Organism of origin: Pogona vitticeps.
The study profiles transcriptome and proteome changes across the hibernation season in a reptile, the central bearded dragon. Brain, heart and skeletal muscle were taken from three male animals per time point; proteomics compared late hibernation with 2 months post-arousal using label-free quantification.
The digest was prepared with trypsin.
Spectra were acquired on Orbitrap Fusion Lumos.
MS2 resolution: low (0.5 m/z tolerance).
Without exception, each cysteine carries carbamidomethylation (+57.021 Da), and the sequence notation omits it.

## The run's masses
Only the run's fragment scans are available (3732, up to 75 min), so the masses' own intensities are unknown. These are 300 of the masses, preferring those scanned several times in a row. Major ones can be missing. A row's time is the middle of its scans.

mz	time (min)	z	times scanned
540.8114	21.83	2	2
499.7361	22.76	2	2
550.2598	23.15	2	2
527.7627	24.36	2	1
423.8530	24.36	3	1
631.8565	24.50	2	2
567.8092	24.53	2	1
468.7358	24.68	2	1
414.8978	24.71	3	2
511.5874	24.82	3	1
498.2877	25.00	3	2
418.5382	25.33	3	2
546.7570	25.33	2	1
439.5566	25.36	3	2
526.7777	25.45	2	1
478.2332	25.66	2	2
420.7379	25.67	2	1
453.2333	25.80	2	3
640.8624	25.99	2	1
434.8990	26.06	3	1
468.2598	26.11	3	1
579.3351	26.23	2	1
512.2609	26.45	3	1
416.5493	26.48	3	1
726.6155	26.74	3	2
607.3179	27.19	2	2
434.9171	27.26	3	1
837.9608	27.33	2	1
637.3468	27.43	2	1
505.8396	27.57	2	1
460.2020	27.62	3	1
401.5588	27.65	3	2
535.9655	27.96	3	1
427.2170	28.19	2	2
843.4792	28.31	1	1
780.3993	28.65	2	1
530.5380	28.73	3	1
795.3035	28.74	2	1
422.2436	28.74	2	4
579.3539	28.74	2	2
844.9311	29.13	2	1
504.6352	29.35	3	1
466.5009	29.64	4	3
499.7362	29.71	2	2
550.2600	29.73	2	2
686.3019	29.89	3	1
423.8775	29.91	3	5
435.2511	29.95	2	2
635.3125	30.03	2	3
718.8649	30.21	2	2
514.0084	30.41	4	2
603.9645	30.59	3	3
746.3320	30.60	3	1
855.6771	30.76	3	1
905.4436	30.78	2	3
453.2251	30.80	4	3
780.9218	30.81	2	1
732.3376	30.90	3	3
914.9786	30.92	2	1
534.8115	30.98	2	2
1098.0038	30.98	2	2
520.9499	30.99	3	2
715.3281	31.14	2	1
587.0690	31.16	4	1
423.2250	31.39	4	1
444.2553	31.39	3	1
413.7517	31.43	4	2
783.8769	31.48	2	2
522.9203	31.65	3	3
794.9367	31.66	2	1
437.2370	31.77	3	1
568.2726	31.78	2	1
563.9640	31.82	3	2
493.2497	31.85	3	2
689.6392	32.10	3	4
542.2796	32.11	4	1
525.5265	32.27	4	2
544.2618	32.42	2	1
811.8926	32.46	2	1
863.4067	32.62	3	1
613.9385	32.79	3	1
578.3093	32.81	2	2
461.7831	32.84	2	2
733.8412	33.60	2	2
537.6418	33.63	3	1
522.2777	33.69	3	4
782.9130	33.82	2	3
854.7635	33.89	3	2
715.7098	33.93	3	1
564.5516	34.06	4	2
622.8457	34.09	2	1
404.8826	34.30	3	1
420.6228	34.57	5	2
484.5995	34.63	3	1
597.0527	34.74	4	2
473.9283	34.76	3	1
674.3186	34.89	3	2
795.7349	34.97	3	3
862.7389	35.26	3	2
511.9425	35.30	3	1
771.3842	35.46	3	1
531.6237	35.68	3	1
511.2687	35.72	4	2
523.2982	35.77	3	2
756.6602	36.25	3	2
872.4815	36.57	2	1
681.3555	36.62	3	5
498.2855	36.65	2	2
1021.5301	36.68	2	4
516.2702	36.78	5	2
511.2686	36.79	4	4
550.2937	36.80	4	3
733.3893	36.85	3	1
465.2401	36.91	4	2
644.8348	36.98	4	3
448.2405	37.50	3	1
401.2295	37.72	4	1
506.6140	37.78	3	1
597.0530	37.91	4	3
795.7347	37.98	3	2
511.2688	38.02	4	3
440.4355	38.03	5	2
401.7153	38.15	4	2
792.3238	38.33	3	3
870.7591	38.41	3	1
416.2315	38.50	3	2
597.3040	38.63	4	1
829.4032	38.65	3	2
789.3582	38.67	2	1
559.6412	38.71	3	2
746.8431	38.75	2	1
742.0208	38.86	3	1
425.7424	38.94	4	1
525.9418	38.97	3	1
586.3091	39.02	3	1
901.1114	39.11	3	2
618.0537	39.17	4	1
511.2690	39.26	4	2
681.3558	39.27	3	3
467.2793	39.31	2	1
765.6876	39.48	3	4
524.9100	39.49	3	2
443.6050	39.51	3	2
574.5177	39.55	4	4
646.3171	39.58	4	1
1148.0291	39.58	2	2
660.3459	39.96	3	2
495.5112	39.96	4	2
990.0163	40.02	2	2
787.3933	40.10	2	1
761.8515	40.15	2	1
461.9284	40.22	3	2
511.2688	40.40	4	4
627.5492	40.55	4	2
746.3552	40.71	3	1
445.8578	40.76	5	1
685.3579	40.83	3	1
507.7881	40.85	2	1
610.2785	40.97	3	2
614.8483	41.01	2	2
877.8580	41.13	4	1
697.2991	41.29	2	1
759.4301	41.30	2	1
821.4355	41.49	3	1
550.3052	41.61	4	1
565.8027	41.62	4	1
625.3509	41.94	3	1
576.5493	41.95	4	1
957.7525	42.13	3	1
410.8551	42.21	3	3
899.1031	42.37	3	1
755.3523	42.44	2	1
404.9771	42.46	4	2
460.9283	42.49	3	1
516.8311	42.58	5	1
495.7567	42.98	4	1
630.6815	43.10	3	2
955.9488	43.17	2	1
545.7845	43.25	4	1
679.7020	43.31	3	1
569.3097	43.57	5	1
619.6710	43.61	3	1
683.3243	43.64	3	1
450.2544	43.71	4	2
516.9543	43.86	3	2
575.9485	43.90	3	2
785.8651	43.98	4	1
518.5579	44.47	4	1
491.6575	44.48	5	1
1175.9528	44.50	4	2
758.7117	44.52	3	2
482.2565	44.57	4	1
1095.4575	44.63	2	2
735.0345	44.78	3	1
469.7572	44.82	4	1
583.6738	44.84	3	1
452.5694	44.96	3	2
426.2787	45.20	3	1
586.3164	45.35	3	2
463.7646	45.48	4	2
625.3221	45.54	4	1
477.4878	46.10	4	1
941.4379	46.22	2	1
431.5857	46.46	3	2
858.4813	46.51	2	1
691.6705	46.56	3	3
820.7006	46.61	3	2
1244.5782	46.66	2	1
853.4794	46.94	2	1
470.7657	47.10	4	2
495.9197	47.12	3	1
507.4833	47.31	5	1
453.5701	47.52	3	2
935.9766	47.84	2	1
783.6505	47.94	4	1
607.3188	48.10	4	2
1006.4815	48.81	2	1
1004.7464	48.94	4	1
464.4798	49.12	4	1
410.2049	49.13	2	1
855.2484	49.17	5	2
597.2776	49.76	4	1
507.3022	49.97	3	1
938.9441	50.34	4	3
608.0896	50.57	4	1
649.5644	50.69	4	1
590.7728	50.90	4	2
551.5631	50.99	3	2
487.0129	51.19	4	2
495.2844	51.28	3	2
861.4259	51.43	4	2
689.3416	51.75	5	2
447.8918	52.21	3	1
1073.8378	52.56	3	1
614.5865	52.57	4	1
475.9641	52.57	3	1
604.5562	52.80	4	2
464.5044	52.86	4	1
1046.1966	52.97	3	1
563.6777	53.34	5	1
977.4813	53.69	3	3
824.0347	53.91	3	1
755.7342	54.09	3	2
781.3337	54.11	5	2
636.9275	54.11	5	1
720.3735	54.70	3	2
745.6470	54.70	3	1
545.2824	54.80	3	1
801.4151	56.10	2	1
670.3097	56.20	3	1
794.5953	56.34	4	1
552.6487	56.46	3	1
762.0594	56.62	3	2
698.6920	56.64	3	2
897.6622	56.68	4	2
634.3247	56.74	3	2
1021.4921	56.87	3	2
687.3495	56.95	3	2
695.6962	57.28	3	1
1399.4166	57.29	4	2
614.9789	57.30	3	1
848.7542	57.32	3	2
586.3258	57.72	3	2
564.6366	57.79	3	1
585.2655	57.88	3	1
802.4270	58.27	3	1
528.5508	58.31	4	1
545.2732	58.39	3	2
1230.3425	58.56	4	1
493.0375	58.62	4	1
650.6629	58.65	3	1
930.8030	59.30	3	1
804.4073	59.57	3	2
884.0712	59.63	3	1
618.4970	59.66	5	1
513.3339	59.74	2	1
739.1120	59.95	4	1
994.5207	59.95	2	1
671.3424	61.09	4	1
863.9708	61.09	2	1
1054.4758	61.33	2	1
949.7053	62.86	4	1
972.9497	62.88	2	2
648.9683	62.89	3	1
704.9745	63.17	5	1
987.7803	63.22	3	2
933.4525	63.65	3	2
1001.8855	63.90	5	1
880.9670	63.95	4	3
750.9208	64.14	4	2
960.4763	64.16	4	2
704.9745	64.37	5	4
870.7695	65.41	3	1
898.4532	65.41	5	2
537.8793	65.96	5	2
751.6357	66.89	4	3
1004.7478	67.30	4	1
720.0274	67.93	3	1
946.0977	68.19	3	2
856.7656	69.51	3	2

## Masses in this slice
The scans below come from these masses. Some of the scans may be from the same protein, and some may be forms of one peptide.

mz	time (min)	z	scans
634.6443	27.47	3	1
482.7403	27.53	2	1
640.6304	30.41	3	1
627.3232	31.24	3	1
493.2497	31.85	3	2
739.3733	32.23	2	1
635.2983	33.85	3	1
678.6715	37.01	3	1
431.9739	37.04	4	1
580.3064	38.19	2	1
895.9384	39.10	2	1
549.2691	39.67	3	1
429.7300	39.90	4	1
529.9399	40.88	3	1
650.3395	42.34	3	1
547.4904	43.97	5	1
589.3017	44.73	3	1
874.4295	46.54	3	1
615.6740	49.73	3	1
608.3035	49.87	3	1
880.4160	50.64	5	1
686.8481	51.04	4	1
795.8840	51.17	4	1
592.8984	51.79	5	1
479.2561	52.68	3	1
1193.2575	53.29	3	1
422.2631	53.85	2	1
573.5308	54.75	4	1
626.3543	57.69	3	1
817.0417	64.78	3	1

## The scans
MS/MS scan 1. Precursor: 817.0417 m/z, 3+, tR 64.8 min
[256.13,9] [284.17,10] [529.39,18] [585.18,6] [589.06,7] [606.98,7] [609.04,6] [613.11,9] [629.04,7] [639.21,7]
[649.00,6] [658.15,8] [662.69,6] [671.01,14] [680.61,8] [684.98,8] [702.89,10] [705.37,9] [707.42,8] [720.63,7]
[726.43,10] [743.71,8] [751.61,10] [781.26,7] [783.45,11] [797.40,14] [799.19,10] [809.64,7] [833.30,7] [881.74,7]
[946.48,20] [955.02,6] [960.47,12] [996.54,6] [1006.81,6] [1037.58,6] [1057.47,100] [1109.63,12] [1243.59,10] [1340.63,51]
Matches: {"ICEPLLGYYPWPYNYQGCR": 0.99}
Explained peaks: 256.13 b2-18; 529.39 y8^2+; 671.01 y10^2+; 726.43 b6; 783.45 b7; 797.40 y6; 946.48 b8; 960.47 y7; 1057.47 y8; 1109.63 b9; 1243.59 y9; 1340.63 y10

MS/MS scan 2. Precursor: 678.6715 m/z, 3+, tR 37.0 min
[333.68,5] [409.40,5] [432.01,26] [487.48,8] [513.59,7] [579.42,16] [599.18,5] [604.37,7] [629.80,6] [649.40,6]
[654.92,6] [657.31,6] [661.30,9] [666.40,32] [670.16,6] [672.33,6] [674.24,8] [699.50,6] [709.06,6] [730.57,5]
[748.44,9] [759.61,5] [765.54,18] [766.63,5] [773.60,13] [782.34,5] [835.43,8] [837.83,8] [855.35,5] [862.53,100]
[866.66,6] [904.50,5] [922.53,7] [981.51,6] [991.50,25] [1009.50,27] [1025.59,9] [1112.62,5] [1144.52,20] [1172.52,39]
Matches: {"SRSSSVGSSSSYPVSPAHVR": 0.99}
Explained peaks: 333.68 y6^2+; 432.01 y8^2+; 579.42 y5; 604.37 b6; 649.40 y6-17; 661.30 b7; 666.40 y6; 748.44 b8; 765.54 y7 or y15^2+; 835.43 b9; 862.53 y8; 904.50 b10-18; 922.53 b10; 991.50 b11-18; 1009.50 b11; 1025.59 y9; 1112.62 y10; 1144.52 a12; 1172.52 b12

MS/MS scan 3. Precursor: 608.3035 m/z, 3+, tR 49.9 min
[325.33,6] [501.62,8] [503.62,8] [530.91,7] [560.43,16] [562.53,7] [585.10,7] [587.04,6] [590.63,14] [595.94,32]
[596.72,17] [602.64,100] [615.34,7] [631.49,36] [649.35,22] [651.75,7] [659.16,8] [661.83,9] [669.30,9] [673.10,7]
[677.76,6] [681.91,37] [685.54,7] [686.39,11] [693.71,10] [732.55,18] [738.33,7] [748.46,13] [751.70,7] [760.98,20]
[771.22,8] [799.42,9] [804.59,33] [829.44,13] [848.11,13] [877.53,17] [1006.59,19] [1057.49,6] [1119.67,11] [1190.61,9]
Matches: {"QSSGTTAALEEVSKCVR": 0.99}
Explained peaks: 325.33 y5^2+; 560.43 y9^2+; 587.04 y10-18^2+; 595.94 y10^2+; 602.64 parent-18^3+; 615.34 b7-18; 631.49 y11^2+ or b13^2+; 649.35 y5; 673.10 y12-18^2+; 681.91 y12^2+; 686.39 b8-18 or b14-18^2+; 732.55 y13^2+; 748.46 y6; 760.98 y14^2+; 799.42 b9-18; 804.59 y15^2+; 848.11 y16^2+; 877.53 y7; 1006.59 y8; 1057.49 b11-18; 1119.67 y9; 1190.61 y10

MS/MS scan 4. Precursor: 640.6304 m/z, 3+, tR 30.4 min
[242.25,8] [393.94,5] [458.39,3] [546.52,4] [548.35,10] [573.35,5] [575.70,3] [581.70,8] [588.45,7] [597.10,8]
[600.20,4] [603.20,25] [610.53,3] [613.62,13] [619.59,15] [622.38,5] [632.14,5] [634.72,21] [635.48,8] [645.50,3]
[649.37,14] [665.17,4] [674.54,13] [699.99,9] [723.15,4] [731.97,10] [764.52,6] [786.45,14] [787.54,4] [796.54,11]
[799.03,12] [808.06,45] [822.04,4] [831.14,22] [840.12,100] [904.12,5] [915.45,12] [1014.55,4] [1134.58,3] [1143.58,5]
Matches: {"LKSEDGM[Oxidation]EVEHTGTQSR": 0.99}
Explained peaks: 242.25 b2; 393.94 y7^2+; 548.35 y5; 573.35 b5; 603.20 y16^3+; 634.72 parent-18^3+; 649.37 y6; 674.54 y12^2+; 731.97 y13^2+; 786.45 y7; 787.54 y7 isotope; 796.54 y14^2+; 831.14 y15-18^2+; 840.12 y15^2+; 904.12 y16^2+; 915.45 y8; 1014.55 y9; 1134.58 b10; 1143.58 y10

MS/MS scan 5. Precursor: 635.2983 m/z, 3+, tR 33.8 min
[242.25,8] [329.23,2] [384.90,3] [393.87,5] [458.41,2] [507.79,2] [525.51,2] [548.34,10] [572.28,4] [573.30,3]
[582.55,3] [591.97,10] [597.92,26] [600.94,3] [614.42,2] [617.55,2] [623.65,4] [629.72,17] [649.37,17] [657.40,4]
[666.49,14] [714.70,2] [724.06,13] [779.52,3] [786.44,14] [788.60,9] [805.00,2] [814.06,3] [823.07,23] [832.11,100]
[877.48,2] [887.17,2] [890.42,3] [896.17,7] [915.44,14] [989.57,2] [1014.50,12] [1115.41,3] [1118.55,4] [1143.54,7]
Compared with scan 4, the neutral mass is about 16.00 Da lighter. Recurring here: scan 4's b2, y5, y6, y7, y7^2+, y8, y9 and y10. Shifted by that mass, divided by the ion's charge: scan 4's b10 to 1118.55, y12^2+ to 666.49, y13^2+ to 724.06, y14^2+ to 788.60, y15^2+ to 832.11.
Matches: {"LKSEDGMEVEHTGTQSR": 0.99}
Explained peaks: 242.25 b2; 329.23 b3; 393.87 y7^2+; 507.79 y9^2+; 548.34 y5; 572.28 y10^2+; 591.97 y16-18^3+ or y16-17^3+; 597.92 y16^3+; 629.72 parent-18^3+; 649.37 y6; 657.40 y12-18^2+; 666.49 y12^2+; 724.06 y13^2+; 779.52 y14-18^2+; 786.44 y7; 788.60 y14^2+; 823.07 y15-18^2+; 832.11 y15^2+; 887.17 y16-18^2+; 890.42 b8; 896.17 y16^2+; 915.44 y8; 989.57 b9; 1014.50 y9; 1118.55 b10; 1143.54 y10

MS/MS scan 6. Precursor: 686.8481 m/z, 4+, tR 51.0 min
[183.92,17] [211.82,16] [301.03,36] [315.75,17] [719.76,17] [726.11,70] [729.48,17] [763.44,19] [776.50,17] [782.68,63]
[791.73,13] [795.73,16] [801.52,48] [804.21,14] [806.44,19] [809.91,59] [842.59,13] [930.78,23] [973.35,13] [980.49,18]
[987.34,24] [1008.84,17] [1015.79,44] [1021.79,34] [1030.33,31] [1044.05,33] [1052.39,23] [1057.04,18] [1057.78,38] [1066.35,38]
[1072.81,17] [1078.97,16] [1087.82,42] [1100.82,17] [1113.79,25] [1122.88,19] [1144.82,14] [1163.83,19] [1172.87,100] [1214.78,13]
Matches: no peptide assigned

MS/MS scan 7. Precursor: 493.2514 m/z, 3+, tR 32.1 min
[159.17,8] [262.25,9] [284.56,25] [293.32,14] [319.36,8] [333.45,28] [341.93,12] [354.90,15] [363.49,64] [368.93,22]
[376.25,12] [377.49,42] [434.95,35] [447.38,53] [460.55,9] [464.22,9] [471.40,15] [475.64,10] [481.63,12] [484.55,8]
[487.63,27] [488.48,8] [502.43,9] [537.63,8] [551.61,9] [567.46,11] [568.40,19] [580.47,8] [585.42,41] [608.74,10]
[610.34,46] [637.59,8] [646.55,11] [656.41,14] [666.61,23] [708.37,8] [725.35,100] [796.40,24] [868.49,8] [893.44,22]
Matches: {"SVRKNPADYANDK": 0.99}
Explained peaks: 159.17 a2; 262.25 y2; 293.32 b5^2+; 341.93 b6^2+; 363.49 y6^2+; 376.25 y3; 377.49 b7^2+; 434.95 b8^2+; 447.38 y8^2+ or y4; 471.40 b4; 487.63 parent-18^3+; 567.46 b5-18; 568.40 y10^2+ or b5-17; 585.42 b5; 608.74 b11^2+; 610.34 y5; 646.55 y11^2+; 666.61 b12^2+; 708.37 y6-17; 725.35 y6; 796.40 y7; 868.49 b8; 893.44 y8

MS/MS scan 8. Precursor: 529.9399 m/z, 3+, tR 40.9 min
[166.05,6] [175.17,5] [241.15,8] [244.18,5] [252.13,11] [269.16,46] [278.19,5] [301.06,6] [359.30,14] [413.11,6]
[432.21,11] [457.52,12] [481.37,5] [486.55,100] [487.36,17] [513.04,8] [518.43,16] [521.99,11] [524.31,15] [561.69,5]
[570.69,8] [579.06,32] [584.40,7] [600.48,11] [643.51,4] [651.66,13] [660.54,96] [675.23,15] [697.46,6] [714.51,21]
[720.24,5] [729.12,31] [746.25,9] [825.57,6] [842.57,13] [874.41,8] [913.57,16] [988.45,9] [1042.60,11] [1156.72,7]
Matches: {"MHYNEAQNIKLAR": 0.99}
Explained peaks: 175.17 y1; 241.15 a2; 244.18 y4^2+; 252.13 b2-17; 269.16 b2; 301.06 y5^2+; 359.30 y3; 432.21 b3; 457.52 y8^2+; 486.55 y12^3+; 487.36 y4; 513.04 y9-18^2+; 521.99 y9^2+; 524.31 parent-18^3+; 579.06 y10^2+; 600.48 y5; 660.54 y11^2+; 675.23 b5; 697.46 y6-17; 714.51 y6; 729.12 y12^2+; 746.25 b6; 825.57 y7-17; 842.57 y7; 874.41 b7; 913.57 y8; 988.45 b8; 1042.60 y9; 1156.72 y10

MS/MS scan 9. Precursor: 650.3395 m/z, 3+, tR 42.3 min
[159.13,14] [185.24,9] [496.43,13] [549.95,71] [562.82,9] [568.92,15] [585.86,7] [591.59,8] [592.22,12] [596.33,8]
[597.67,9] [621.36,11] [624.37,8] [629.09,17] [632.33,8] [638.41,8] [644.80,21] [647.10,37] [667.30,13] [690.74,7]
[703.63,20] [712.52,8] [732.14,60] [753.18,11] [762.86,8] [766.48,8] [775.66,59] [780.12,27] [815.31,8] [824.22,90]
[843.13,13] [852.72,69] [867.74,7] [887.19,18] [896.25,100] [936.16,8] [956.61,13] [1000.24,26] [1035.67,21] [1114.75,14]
Matches: {"SASGPSGITQVRVSSVSSSR": 0.90}
Explained peaks: 159.13 b2; 549.95 y16^3+; 568.92 y17^3+; 596.33 y11^2+; 597.67 y18^3+; 647.10 y12^2+; 703.63 y13^2+; 732.14 y14^2+; 766.48 y15-18^2+; 775.66 y15^2+; 824.22 y16^2+; 852.72 y17^2+; 896.25 y18^2+

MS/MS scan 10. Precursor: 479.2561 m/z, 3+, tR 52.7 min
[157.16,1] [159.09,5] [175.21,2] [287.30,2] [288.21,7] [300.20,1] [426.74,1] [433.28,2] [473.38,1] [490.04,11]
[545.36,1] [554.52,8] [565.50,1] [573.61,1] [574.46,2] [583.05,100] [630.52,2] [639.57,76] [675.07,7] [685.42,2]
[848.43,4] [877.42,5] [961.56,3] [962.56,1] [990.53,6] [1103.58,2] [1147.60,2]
Matches: {"SAIGELYEREIR": 0.99}
Explained peaks: 159.09 b2; 288.21 y2; 490.04 y7^2+; 554.52 y8^2+; 583.05 y9^2+; 639.57 y10^2+; 675.07 y11^2+; 848.43 y6-17; 961.56 y7-17; 962.56 y7-17 isotope

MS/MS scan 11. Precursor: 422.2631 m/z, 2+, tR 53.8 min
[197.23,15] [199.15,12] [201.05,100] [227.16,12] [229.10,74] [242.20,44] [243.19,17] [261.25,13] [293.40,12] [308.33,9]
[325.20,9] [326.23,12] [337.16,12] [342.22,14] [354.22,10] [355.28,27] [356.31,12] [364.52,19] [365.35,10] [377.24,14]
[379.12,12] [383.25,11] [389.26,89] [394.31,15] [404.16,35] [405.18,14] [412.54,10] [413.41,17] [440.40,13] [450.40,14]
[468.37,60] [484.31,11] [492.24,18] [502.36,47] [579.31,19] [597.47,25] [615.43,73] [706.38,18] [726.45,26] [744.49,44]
Matches: unidentified

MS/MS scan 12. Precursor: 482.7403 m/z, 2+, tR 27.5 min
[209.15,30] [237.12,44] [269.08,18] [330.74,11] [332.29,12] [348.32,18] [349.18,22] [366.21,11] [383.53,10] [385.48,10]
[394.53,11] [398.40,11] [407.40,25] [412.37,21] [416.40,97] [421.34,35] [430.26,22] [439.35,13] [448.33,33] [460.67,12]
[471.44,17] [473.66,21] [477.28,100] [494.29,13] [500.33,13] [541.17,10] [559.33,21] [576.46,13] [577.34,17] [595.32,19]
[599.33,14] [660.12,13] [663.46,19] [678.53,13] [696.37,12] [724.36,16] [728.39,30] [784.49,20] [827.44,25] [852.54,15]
Matches: {"HVEKTTYS": 0.99}
Explained peaks: 209.15 a2; 237.12 b2; 269.08 y2; 366.21 b3; 473.66 parent-18^2+; 477.28 b4-17; 494.29 b4; 577.34 b5-18; 595.32 b5; 599.33 y5; 696.37 b6; 728.39 y6; 827.44 y7

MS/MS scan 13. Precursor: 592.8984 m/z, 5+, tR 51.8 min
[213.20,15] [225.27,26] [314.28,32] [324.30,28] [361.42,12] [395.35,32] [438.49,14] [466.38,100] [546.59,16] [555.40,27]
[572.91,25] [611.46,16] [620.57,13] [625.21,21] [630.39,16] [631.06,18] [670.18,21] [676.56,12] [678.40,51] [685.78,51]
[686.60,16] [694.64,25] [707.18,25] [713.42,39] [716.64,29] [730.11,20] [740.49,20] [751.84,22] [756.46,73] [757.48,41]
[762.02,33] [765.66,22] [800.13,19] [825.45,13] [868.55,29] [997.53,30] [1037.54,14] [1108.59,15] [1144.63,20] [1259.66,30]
Matches: {"SHVAAPDFQRPPQAAQDFEQEHLTIK": 0.99}
Explained peaks: 225.27 b2; 324.30 b3; 361.42 y3; 395.35 b4; 466.38 b5; 555.40 b10^2+; 572.91 y9^2+; 611.46 y5; 630.39 y10^2+; 670.18 y17^3+; 678.40 b7; 694.64 y11^2+; 716.64 b13^2+; 730.11 y12^2+; 740.49 y6; 751.84 b14^2+; 762.02 y19^3+; 765.66 y13^2+; 800.13 y20^3+; 825.45 b8; 868.55 y7; 997.53 y8; 1144.63 y9; 1259.66 y10

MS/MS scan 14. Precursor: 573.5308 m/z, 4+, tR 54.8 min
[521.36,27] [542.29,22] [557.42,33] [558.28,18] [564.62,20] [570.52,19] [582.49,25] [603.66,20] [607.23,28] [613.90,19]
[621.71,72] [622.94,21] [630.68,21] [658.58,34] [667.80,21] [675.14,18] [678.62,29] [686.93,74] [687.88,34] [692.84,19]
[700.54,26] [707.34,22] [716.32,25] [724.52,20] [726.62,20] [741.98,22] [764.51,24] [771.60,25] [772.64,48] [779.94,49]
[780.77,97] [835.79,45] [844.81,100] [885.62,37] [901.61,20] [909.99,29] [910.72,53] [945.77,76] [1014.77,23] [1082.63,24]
Matches: {"SANEAMEWMNNKLNLQNKR": 0.99}
Explained peaks: 564.62 y9^2+; 607.23 y14^3+; 621.71 y10^2+; 658.58 y5; 686.93 y11^2+; 716.32 b7-17; 772.64 y6; 779.94 y12^2+; 844.81 y13^2+; 885.62 y7; 909.99 y14^2+; 945.77 y15^2+

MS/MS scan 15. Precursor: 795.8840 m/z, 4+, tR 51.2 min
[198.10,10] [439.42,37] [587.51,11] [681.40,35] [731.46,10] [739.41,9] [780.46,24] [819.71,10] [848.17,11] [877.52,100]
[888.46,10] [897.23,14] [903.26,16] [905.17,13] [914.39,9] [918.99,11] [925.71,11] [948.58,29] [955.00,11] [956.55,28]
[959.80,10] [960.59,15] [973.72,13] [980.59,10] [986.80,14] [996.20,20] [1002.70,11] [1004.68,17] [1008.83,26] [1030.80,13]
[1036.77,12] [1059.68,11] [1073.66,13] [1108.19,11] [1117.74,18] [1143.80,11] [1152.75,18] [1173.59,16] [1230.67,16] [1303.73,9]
Matches: {"ASGVNFNFHSEGNKFQDAGPQAPVGSVYQK": 0.90}
Explained peaks: 198.10 b3-18; 439.42 y8^2+; 587.51 y11^2+; 681.40 y6; 780.46 y7; 877.52 y8; 948.58 y9; 956.55 b9-18 or y26^3+; 996.20 y19^2+; 1004.68 b19^2+; 1108.19 b21-18^2+; 1143.80 b22-18^2+; 1152.75 b22^2+; 1173.59 y11; 1230.67 y12

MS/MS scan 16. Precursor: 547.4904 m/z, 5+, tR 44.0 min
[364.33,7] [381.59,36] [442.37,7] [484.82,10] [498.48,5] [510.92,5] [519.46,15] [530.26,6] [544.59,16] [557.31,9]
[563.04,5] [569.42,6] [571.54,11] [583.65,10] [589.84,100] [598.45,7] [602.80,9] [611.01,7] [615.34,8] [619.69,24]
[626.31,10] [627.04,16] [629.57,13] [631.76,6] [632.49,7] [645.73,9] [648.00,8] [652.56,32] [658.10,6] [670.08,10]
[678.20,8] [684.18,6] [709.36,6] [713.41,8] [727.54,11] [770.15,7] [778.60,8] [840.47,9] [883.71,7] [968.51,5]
Matches: {"KMGSGHELQPLTVVDQRPPSRASSR": 0.90}
Explained peaks: 364.33 b7^2+; 484.82 b9^2+; 519.46 y14^3+; 557.31 y15^3+; 571.54 y10^2+; 589.84 b11^2+; 598.45 b6; 678.20 y12^2+; 709.36 b7-18; 778.60 y14^2+; 840.47 b8 or y8-17; 883.71 y16^2+; 968.51 b9

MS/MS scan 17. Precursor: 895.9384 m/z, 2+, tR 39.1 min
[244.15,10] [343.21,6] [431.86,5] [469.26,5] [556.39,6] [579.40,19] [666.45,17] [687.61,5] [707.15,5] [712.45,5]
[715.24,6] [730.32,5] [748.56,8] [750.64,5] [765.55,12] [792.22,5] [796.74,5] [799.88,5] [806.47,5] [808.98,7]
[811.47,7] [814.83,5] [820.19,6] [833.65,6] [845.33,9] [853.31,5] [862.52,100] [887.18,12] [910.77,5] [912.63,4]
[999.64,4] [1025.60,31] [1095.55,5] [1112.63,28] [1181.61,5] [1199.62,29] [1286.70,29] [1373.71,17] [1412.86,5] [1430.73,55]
Relative to scan 2, this peptide measures about 243.13 Da lighter. The peaks in common include scan 2's y5, y6, y8, y9 and y10.
Matches: {"SSSVGSSSSYPVSPAHVR": 0.99}
Explained peaks: 244.15 b3-18; 343.21 b4-18; 579.40 y5; 666.45 y6; 687.61 y13^2+; 765.55 y7 or y15^2+; 862.52 y8; 887.18 parent-18^2+; 1025.60 y9; 1095.55 y10-17; 1112.63 y10; 1181.61 y11-18; 1199.62 y11; 1286.70 y12; 1373.71 y13; 1412.86 y14-18; 1430.73 y14

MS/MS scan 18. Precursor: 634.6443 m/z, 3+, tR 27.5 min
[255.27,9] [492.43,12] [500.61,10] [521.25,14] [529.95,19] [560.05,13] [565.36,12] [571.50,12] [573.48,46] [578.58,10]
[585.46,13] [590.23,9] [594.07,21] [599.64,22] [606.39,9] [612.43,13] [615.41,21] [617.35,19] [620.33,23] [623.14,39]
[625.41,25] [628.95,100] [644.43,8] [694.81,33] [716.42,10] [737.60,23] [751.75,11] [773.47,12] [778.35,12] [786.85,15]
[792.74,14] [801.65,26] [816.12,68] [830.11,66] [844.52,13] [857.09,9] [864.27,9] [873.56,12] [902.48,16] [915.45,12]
Matches: {"SRGQSQAEREGTGSAQPR": 0.99}
Explained peaks: 255.27 y2-17; 529.95 y10^2+; 565.36 b10^2+; 594.07 b11^2+; 615.41 y6; 628.95 parent-18^3+; 644.43 b6 or b12^2+; 716.42 y7 or b14^2+; 737.60 y14^2+; 773.47 y8; 801.65 y15^2+; 816.12 b16^2+; 830.11 y16^2+; 844.52 b8; 902.48 y9

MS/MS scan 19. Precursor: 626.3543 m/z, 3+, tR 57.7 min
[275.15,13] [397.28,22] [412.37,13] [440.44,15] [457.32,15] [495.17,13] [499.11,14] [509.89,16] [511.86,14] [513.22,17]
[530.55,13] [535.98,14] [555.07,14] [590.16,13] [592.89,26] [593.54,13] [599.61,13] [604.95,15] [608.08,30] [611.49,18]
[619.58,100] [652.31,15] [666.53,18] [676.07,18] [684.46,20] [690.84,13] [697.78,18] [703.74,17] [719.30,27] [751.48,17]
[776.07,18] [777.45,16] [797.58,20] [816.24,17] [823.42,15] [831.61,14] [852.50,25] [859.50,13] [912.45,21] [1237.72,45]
Matches: {"TPQISIPDIDLNLKGPR": 0.99}
Explained peaks: 457.32 y4; 513.22 y9^2+; 592.89 y16^3+; 619.58 y11^2+; 666.53 y6-18; 676.07 y12^2+; 684.46 y6; 719.30 y13^2+ or b7-18; 776.07 y14^2+; 797.58 y7; 852.50 b8; 912.45 y8; 1237.72 y11

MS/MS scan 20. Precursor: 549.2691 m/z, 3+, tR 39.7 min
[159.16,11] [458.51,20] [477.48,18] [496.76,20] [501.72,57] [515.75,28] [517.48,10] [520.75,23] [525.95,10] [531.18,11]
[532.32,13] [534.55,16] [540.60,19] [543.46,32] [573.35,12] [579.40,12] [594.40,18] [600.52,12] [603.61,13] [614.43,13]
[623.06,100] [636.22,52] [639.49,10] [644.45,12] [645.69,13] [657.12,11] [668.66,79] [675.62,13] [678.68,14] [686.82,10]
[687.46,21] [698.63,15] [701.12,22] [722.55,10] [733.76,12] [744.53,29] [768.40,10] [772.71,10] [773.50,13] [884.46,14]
Matches: {"TGDKGFSSTFTGERR": 0.99}
Explained peaks: 159.16 b2; 458.51 y12^3+; 477.48 y8^2+; 496.76 y13^3+; 515.75 y14^3+; 517.48 y4; 520.75 y9^2+; 543.46 parent-18^3+; 623.06 y11^2+; 686.82 y12^2+; 744.53 y13^2+

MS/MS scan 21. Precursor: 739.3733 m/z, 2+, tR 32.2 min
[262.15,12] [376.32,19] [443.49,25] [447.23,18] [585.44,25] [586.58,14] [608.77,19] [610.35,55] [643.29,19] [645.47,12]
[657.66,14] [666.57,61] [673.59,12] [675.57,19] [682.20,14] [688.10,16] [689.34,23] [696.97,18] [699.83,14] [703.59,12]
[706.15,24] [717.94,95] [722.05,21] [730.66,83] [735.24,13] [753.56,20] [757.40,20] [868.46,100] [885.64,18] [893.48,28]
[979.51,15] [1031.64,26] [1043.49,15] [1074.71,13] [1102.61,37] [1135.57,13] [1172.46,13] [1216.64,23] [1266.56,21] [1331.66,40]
The same neutral mass as scan 7, in a different charge state and at about the same time. Recurring here: that scan's b5, b8, b12^2+, y2, y3, y5 and y8.
Matches: {"SVRKNPADYANDK": 0.99}
Explained peaks: 262.15 y2; 376.32 y3; 447.23 y4 or y8^2+; 585.44 b5; 610.35 y5; 666.57 b12^2+; 730.66 parent-18^2+; 753.56 b7; 868.46 b8; 893.48 y8; 1031.64 b9; 1102.61 b10; 1135.57 y10; 1216.64 b11; 1331.66 b12

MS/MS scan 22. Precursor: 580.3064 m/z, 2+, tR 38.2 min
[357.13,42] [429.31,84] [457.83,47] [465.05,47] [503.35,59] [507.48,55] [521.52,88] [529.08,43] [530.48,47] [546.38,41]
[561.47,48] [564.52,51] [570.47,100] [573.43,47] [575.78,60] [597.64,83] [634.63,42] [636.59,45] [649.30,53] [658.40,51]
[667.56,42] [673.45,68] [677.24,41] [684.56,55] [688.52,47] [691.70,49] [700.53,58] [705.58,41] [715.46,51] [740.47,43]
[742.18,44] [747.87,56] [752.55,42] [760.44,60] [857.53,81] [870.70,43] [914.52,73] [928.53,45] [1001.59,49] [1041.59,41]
Matches: {"SASGPSGITQVR": 0.99}
Explained peaks: 429.31 y8^2+; 457.83 y9^2+; 503.35 y4; 673.45 y6; 760.44 y7; 857.53 y8; 914.52 y9; 1001.59 y10

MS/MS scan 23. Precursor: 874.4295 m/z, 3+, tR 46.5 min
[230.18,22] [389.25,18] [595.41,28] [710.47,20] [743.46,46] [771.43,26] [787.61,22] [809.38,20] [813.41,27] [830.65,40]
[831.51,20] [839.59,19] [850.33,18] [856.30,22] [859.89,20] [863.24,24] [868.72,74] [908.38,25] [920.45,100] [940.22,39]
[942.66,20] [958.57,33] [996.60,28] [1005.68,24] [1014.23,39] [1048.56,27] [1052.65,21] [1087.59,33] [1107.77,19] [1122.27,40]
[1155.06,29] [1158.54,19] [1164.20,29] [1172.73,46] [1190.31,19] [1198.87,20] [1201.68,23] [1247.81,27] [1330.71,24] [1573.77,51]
Matches: {"KPYQLISQENENEKPLDSETKM": 0.99}
Explained peaks: 389.25 b3; 595.41 y5; 710.47 y6; 743.46 b6; 787.61 b13^2+; 813.41 b7-17; 830.65 b7; 831.51 b7 isotope; 868.72 parent-18^3+; 920.45 y8; 940.22 y16^2+; 958.57 b8; 996.60 y17^2+; 1014.23 b17^2+; 1048.56 y9; 1087.59 b9; 1122.27 b19^2+; 1172.73 b20^2+; 1198.87 y20^2+; 1201.68 b10; 1330.71 b11; 1573.77 b13

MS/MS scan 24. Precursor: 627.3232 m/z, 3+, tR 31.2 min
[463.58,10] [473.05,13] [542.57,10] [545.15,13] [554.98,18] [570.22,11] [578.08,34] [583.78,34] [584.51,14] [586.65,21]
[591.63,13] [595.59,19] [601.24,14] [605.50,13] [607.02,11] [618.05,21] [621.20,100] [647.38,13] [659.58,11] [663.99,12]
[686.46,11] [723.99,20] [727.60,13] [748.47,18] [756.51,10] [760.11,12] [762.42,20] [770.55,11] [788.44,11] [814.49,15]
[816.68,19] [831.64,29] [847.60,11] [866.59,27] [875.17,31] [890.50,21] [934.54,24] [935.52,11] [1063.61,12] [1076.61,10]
Matches: no confident match

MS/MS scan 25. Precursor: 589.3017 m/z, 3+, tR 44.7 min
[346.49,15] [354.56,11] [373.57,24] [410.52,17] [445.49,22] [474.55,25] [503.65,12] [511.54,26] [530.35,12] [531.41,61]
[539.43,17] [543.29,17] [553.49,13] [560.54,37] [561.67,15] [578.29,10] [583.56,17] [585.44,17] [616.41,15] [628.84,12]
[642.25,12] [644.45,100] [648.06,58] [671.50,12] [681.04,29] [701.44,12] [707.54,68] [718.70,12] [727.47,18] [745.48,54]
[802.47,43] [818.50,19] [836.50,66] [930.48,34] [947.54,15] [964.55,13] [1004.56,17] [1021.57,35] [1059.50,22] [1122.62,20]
Matches: {"CRDVLTGQEFDVKAK": 0.99}
Explained peaks: 346.49 y3; 354.56 y6^2+; 373.57 b6^2+; 445.49 y4; 511.54 y9^2+; 530.35 b9^2+; 531.41 b4; 560.54 y5; 561.67 y5 isotope; 583.56 parent-18^3+; 616.41 a5; 644.45 b5; 707.54 y6; 727.47 b6-18; 745.48 b6; 802.47 b7; 836.50 y7; 930.48 b8; 964.55 y8; 1021.57 y9; 1059.50 b9; 1122.62 y10

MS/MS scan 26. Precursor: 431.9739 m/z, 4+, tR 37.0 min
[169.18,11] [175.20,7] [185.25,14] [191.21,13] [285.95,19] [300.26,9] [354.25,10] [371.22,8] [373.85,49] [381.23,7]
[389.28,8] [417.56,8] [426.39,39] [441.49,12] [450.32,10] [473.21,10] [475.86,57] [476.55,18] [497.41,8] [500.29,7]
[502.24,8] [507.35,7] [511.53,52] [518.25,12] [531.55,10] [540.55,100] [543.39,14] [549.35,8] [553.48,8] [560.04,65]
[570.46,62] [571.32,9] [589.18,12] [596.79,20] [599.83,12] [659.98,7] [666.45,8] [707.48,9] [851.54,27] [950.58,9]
Matches: {"SMSTEAPAVGSHPGKLR": 0.99}
Explained peaks: 175.20 y1; 191.21 a2; 285.95 y5^2+; 354.25 y6^2+; 373.85 y11^3+; 426.39 y8^2+; 473.21 y4; 475.86 y9^2+; 511.53 y10^2+; 518.25 b5-18; 553.48 y5-17; 560.04 y11^2+; 570.46 y5; 571.32 y5 isotope; 589.18 b6-18; 659.98 y13^2+; 707.48 y6; 851.54 y8; 950.58 y9

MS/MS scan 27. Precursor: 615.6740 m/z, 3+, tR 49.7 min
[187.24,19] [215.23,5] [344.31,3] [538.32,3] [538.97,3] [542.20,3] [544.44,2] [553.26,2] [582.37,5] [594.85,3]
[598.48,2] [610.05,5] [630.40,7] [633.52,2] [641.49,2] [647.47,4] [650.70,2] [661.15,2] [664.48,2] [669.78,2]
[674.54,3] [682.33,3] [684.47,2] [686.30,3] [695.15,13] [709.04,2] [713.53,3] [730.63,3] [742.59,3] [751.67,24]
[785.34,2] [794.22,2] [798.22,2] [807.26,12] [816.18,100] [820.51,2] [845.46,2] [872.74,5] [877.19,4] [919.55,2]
Matches: {"TIELEALRGTKESLER": 0.99}
Explained peaks: 187.24 a2; 215.23 b2; 344.31 b3; 594.85 y10^2+; 630.40 y11^2+; 633.52 y5; 695.15 y12^2+; 751.67 y13^2+; 807.26 y14-18^2+ or y14-17^2+; 816.18 y14^2+; 845.46 y7-17; 872.74 y15^2+; 919.55 y8

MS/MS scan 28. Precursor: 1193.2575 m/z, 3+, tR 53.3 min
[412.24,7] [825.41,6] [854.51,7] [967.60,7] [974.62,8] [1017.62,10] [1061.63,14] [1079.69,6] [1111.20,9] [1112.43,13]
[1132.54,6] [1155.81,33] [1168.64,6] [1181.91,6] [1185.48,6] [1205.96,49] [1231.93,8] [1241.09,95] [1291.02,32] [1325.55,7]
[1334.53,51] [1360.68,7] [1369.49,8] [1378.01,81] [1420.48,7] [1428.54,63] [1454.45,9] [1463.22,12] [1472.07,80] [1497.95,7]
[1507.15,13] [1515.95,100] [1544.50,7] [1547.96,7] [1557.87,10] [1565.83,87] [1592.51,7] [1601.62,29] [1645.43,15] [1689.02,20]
Matches: {"TTSSATSSTSSVATSTSSGQLNRPNSIIGITSAYSR": 0.90}
Explained peaks: 854.51 y8; 967.60 y9; 1017.62 y19^2+; 1168.64 b13; 1205.96 y23^2+ or b25^2+; 1241.09 y24^2+; 1291.02 y25^2+; 1334.53 y26^2+; 1360.68 y13-18; 1378.01 y27^2+; 1428.54 y28^2+; 1463.22 y29-17^2+ or y29-18^2+; 1472.07 y29^2+; 1544.50 b17; 1565.83 y31^2+; 1592.51 y32-18^2+; 1601.62 y32^2+

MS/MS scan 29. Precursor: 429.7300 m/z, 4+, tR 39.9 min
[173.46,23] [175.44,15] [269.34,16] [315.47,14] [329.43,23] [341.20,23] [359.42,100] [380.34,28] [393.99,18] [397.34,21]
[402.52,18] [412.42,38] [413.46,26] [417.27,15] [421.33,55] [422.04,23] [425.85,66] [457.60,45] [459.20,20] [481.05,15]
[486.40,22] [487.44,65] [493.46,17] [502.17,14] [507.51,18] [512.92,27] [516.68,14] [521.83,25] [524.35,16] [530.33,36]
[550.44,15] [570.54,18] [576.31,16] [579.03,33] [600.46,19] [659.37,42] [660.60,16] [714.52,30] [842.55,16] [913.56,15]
Relative to scan 8, this peptide measures about 128.09 Da heavier. Recurring here: that scan's y5, y6, y7, y8, y8^2+, y9^2+, y10^2+ and y12^3+. Moved by the same mass: that scan's b2 to 397.34 (b3 here).
Matches: {"KMHYNEAQNIKLAR": 0.99}
Explained peaks: 359.42 y3; 397.34 b3; 402.52 b6^2+; 422.04 y7^2+; 457.60 y8^2+; 486.40 y12^3+; 487.44 y4; 512.92 y9-18^2+; 521.83 y9^2+; 530.33 y13^3+; 579.03 y10^2+; 600.46 y5; 714.52 y6; 842.55 y7; 913.56 y8

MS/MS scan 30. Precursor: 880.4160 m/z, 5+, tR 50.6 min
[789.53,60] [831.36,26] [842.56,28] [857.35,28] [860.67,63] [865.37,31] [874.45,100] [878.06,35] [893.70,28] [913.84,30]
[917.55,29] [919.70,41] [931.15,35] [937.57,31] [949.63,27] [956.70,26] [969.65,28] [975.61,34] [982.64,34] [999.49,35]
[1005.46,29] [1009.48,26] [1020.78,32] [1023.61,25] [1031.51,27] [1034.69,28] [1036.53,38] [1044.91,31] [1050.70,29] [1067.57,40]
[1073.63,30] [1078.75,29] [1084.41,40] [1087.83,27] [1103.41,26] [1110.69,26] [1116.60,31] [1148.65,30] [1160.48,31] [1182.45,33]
Matches: {"SKDAEM[Oxidation]GNSVIEENEMKKPYQLISQENENEKPLDSETK": 0.35, "SKDAEMGNSVIEENEM[Oxidation]KKPYQLISQENENEKPLDSETK": 0.25}
Explained peaks (top candidate): 789.53 y7; 831.36 b8-18 or y14^2+; 917.55 y8; 1067.57 b19^2+; 1084.41 y27^3+; 1148.65 b11; 1160.48 y10

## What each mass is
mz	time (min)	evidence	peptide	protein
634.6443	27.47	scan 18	SRGQSQAEREGTGSAQPR	PITPNM1
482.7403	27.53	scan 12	HVEKTTYS	ANK3
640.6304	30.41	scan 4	LKSEDGM[Oxidation]EVEHTGTQSR	AHNAK
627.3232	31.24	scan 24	unlabelled	-
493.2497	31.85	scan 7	SVRKNPADYANDK	UQCRQ
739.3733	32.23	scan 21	SVRKNPADYANDK	UQCRQ
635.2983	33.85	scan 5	LKSEDGMEVEHTGTQSR	AHNAK
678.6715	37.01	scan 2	SRSSSVGSSSSYPVSPAHVR	PLEC
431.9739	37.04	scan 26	SMSTEAPAVGSHPGKLR	DBNL
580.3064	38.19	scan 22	SASGPSGITQVR	Keratin, type II cytoskeletal cochleal-like (A0A6J0SEM9) (or a close relative)
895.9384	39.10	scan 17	SSSVGSSSSYPVSPAHVR	PLEC
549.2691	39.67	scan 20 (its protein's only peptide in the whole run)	TGDKGFSSTFTGERR	MMAB (rests on one peptide)
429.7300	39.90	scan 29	KMHYNEAQNIKLAR	PPP1R2
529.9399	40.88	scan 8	MHYNEAQNIKLAR	PPP1R2
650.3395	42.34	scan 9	SASGPSGITQVRVSSVSSSR	Keratin, type II cytoskeletal cochleal-like (A0A6J0SEM9) (or a close relative)
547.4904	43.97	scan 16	KMGSGHELQPLTVVDQRPPSRASSR	GJA1
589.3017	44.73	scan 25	CRDVLTGQEFDVKAK	GPD2
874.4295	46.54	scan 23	KPYQLISQENENEKPLDSETKM	SLC1A3
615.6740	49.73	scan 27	TIELEALRGTKESLER	NEFH
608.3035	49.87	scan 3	QSSGTTAALEEVSKCVR	RTN3
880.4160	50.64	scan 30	SKDAEM[Oxidation]GNSVIEENEMKKPYQLISQENENEKPLDSETK (only a guess)	SLC1A3, if the peptide is right
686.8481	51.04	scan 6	unlabelled	-
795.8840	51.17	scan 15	ASGVNFNFHSEGNKFQDAGPQAPVGSVYQK	DBNL
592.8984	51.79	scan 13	SHVAAPDFQRPPQAAQDFEQEHLTIK	RTN3
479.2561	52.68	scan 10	SAIGELYEREIR	NEFH
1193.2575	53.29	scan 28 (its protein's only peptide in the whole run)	TTSSATSSTSSVATSTSSGQLNRPNSIIGITSAYSR	PPP1R12A (rests on one peptide)
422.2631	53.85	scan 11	unlabelled	-
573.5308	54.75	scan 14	SANEAMEWMNNKLNLQNKR	HSPA4
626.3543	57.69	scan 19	TPQISIPDIDLNLKGPR	AHNAK
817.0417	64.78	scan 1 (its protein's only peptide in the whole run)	ICEPLLGYYPWPYNYQGCR	CNMD (rests on one peptide)

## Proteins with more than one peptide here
- Scans 2 and 17: 2 peptides of Plectin isoform X1 (PLEC, A0A6J0ULI9). These scans cover residues 4401-4420 of its 4731 residues.
- Scans 3 and 13: 2 peptides of Reticulon (RTN3, A0ABM5F440). These scans cover residues 241-257 and 553-578 of its 871 residues.
- Scans 4, 5 and 19: 2 peptides of Neuroblast differentiation-associated protein AHNAK (AHNAK, A0ABM5F573). These scans cover residues 135-151 and 911-927 of its 5616 residues.
- Scans 8 and 29: 2 peptides of Protein phosphatase inhibitor 2 isoform X1 (PPP1R2, A0ABM5G4E9). These scans cover residues 224-237 of its 296 residues.
- Scans 9 and 22: 2 peptides of Keratin, type II cytoskeletal cochleal-like (LOC110070020, A0A6J0SEM9). These scans cover residues 10-29 of its 493 residues.
- Scans 10 and 27: 2 peptides of Neurofilament heavy polypeptide (NEFH, A0A6J0UED7). These scans cover residues 143-154 and 332-347 of its 925 residues.
- Scans 15 and 26: 2 peptides of Drebrin-like protein isoform X1 (DBNL, A0A6J0UGD5). These scans cover residues 135-164 and 300-316 of its 484 residues.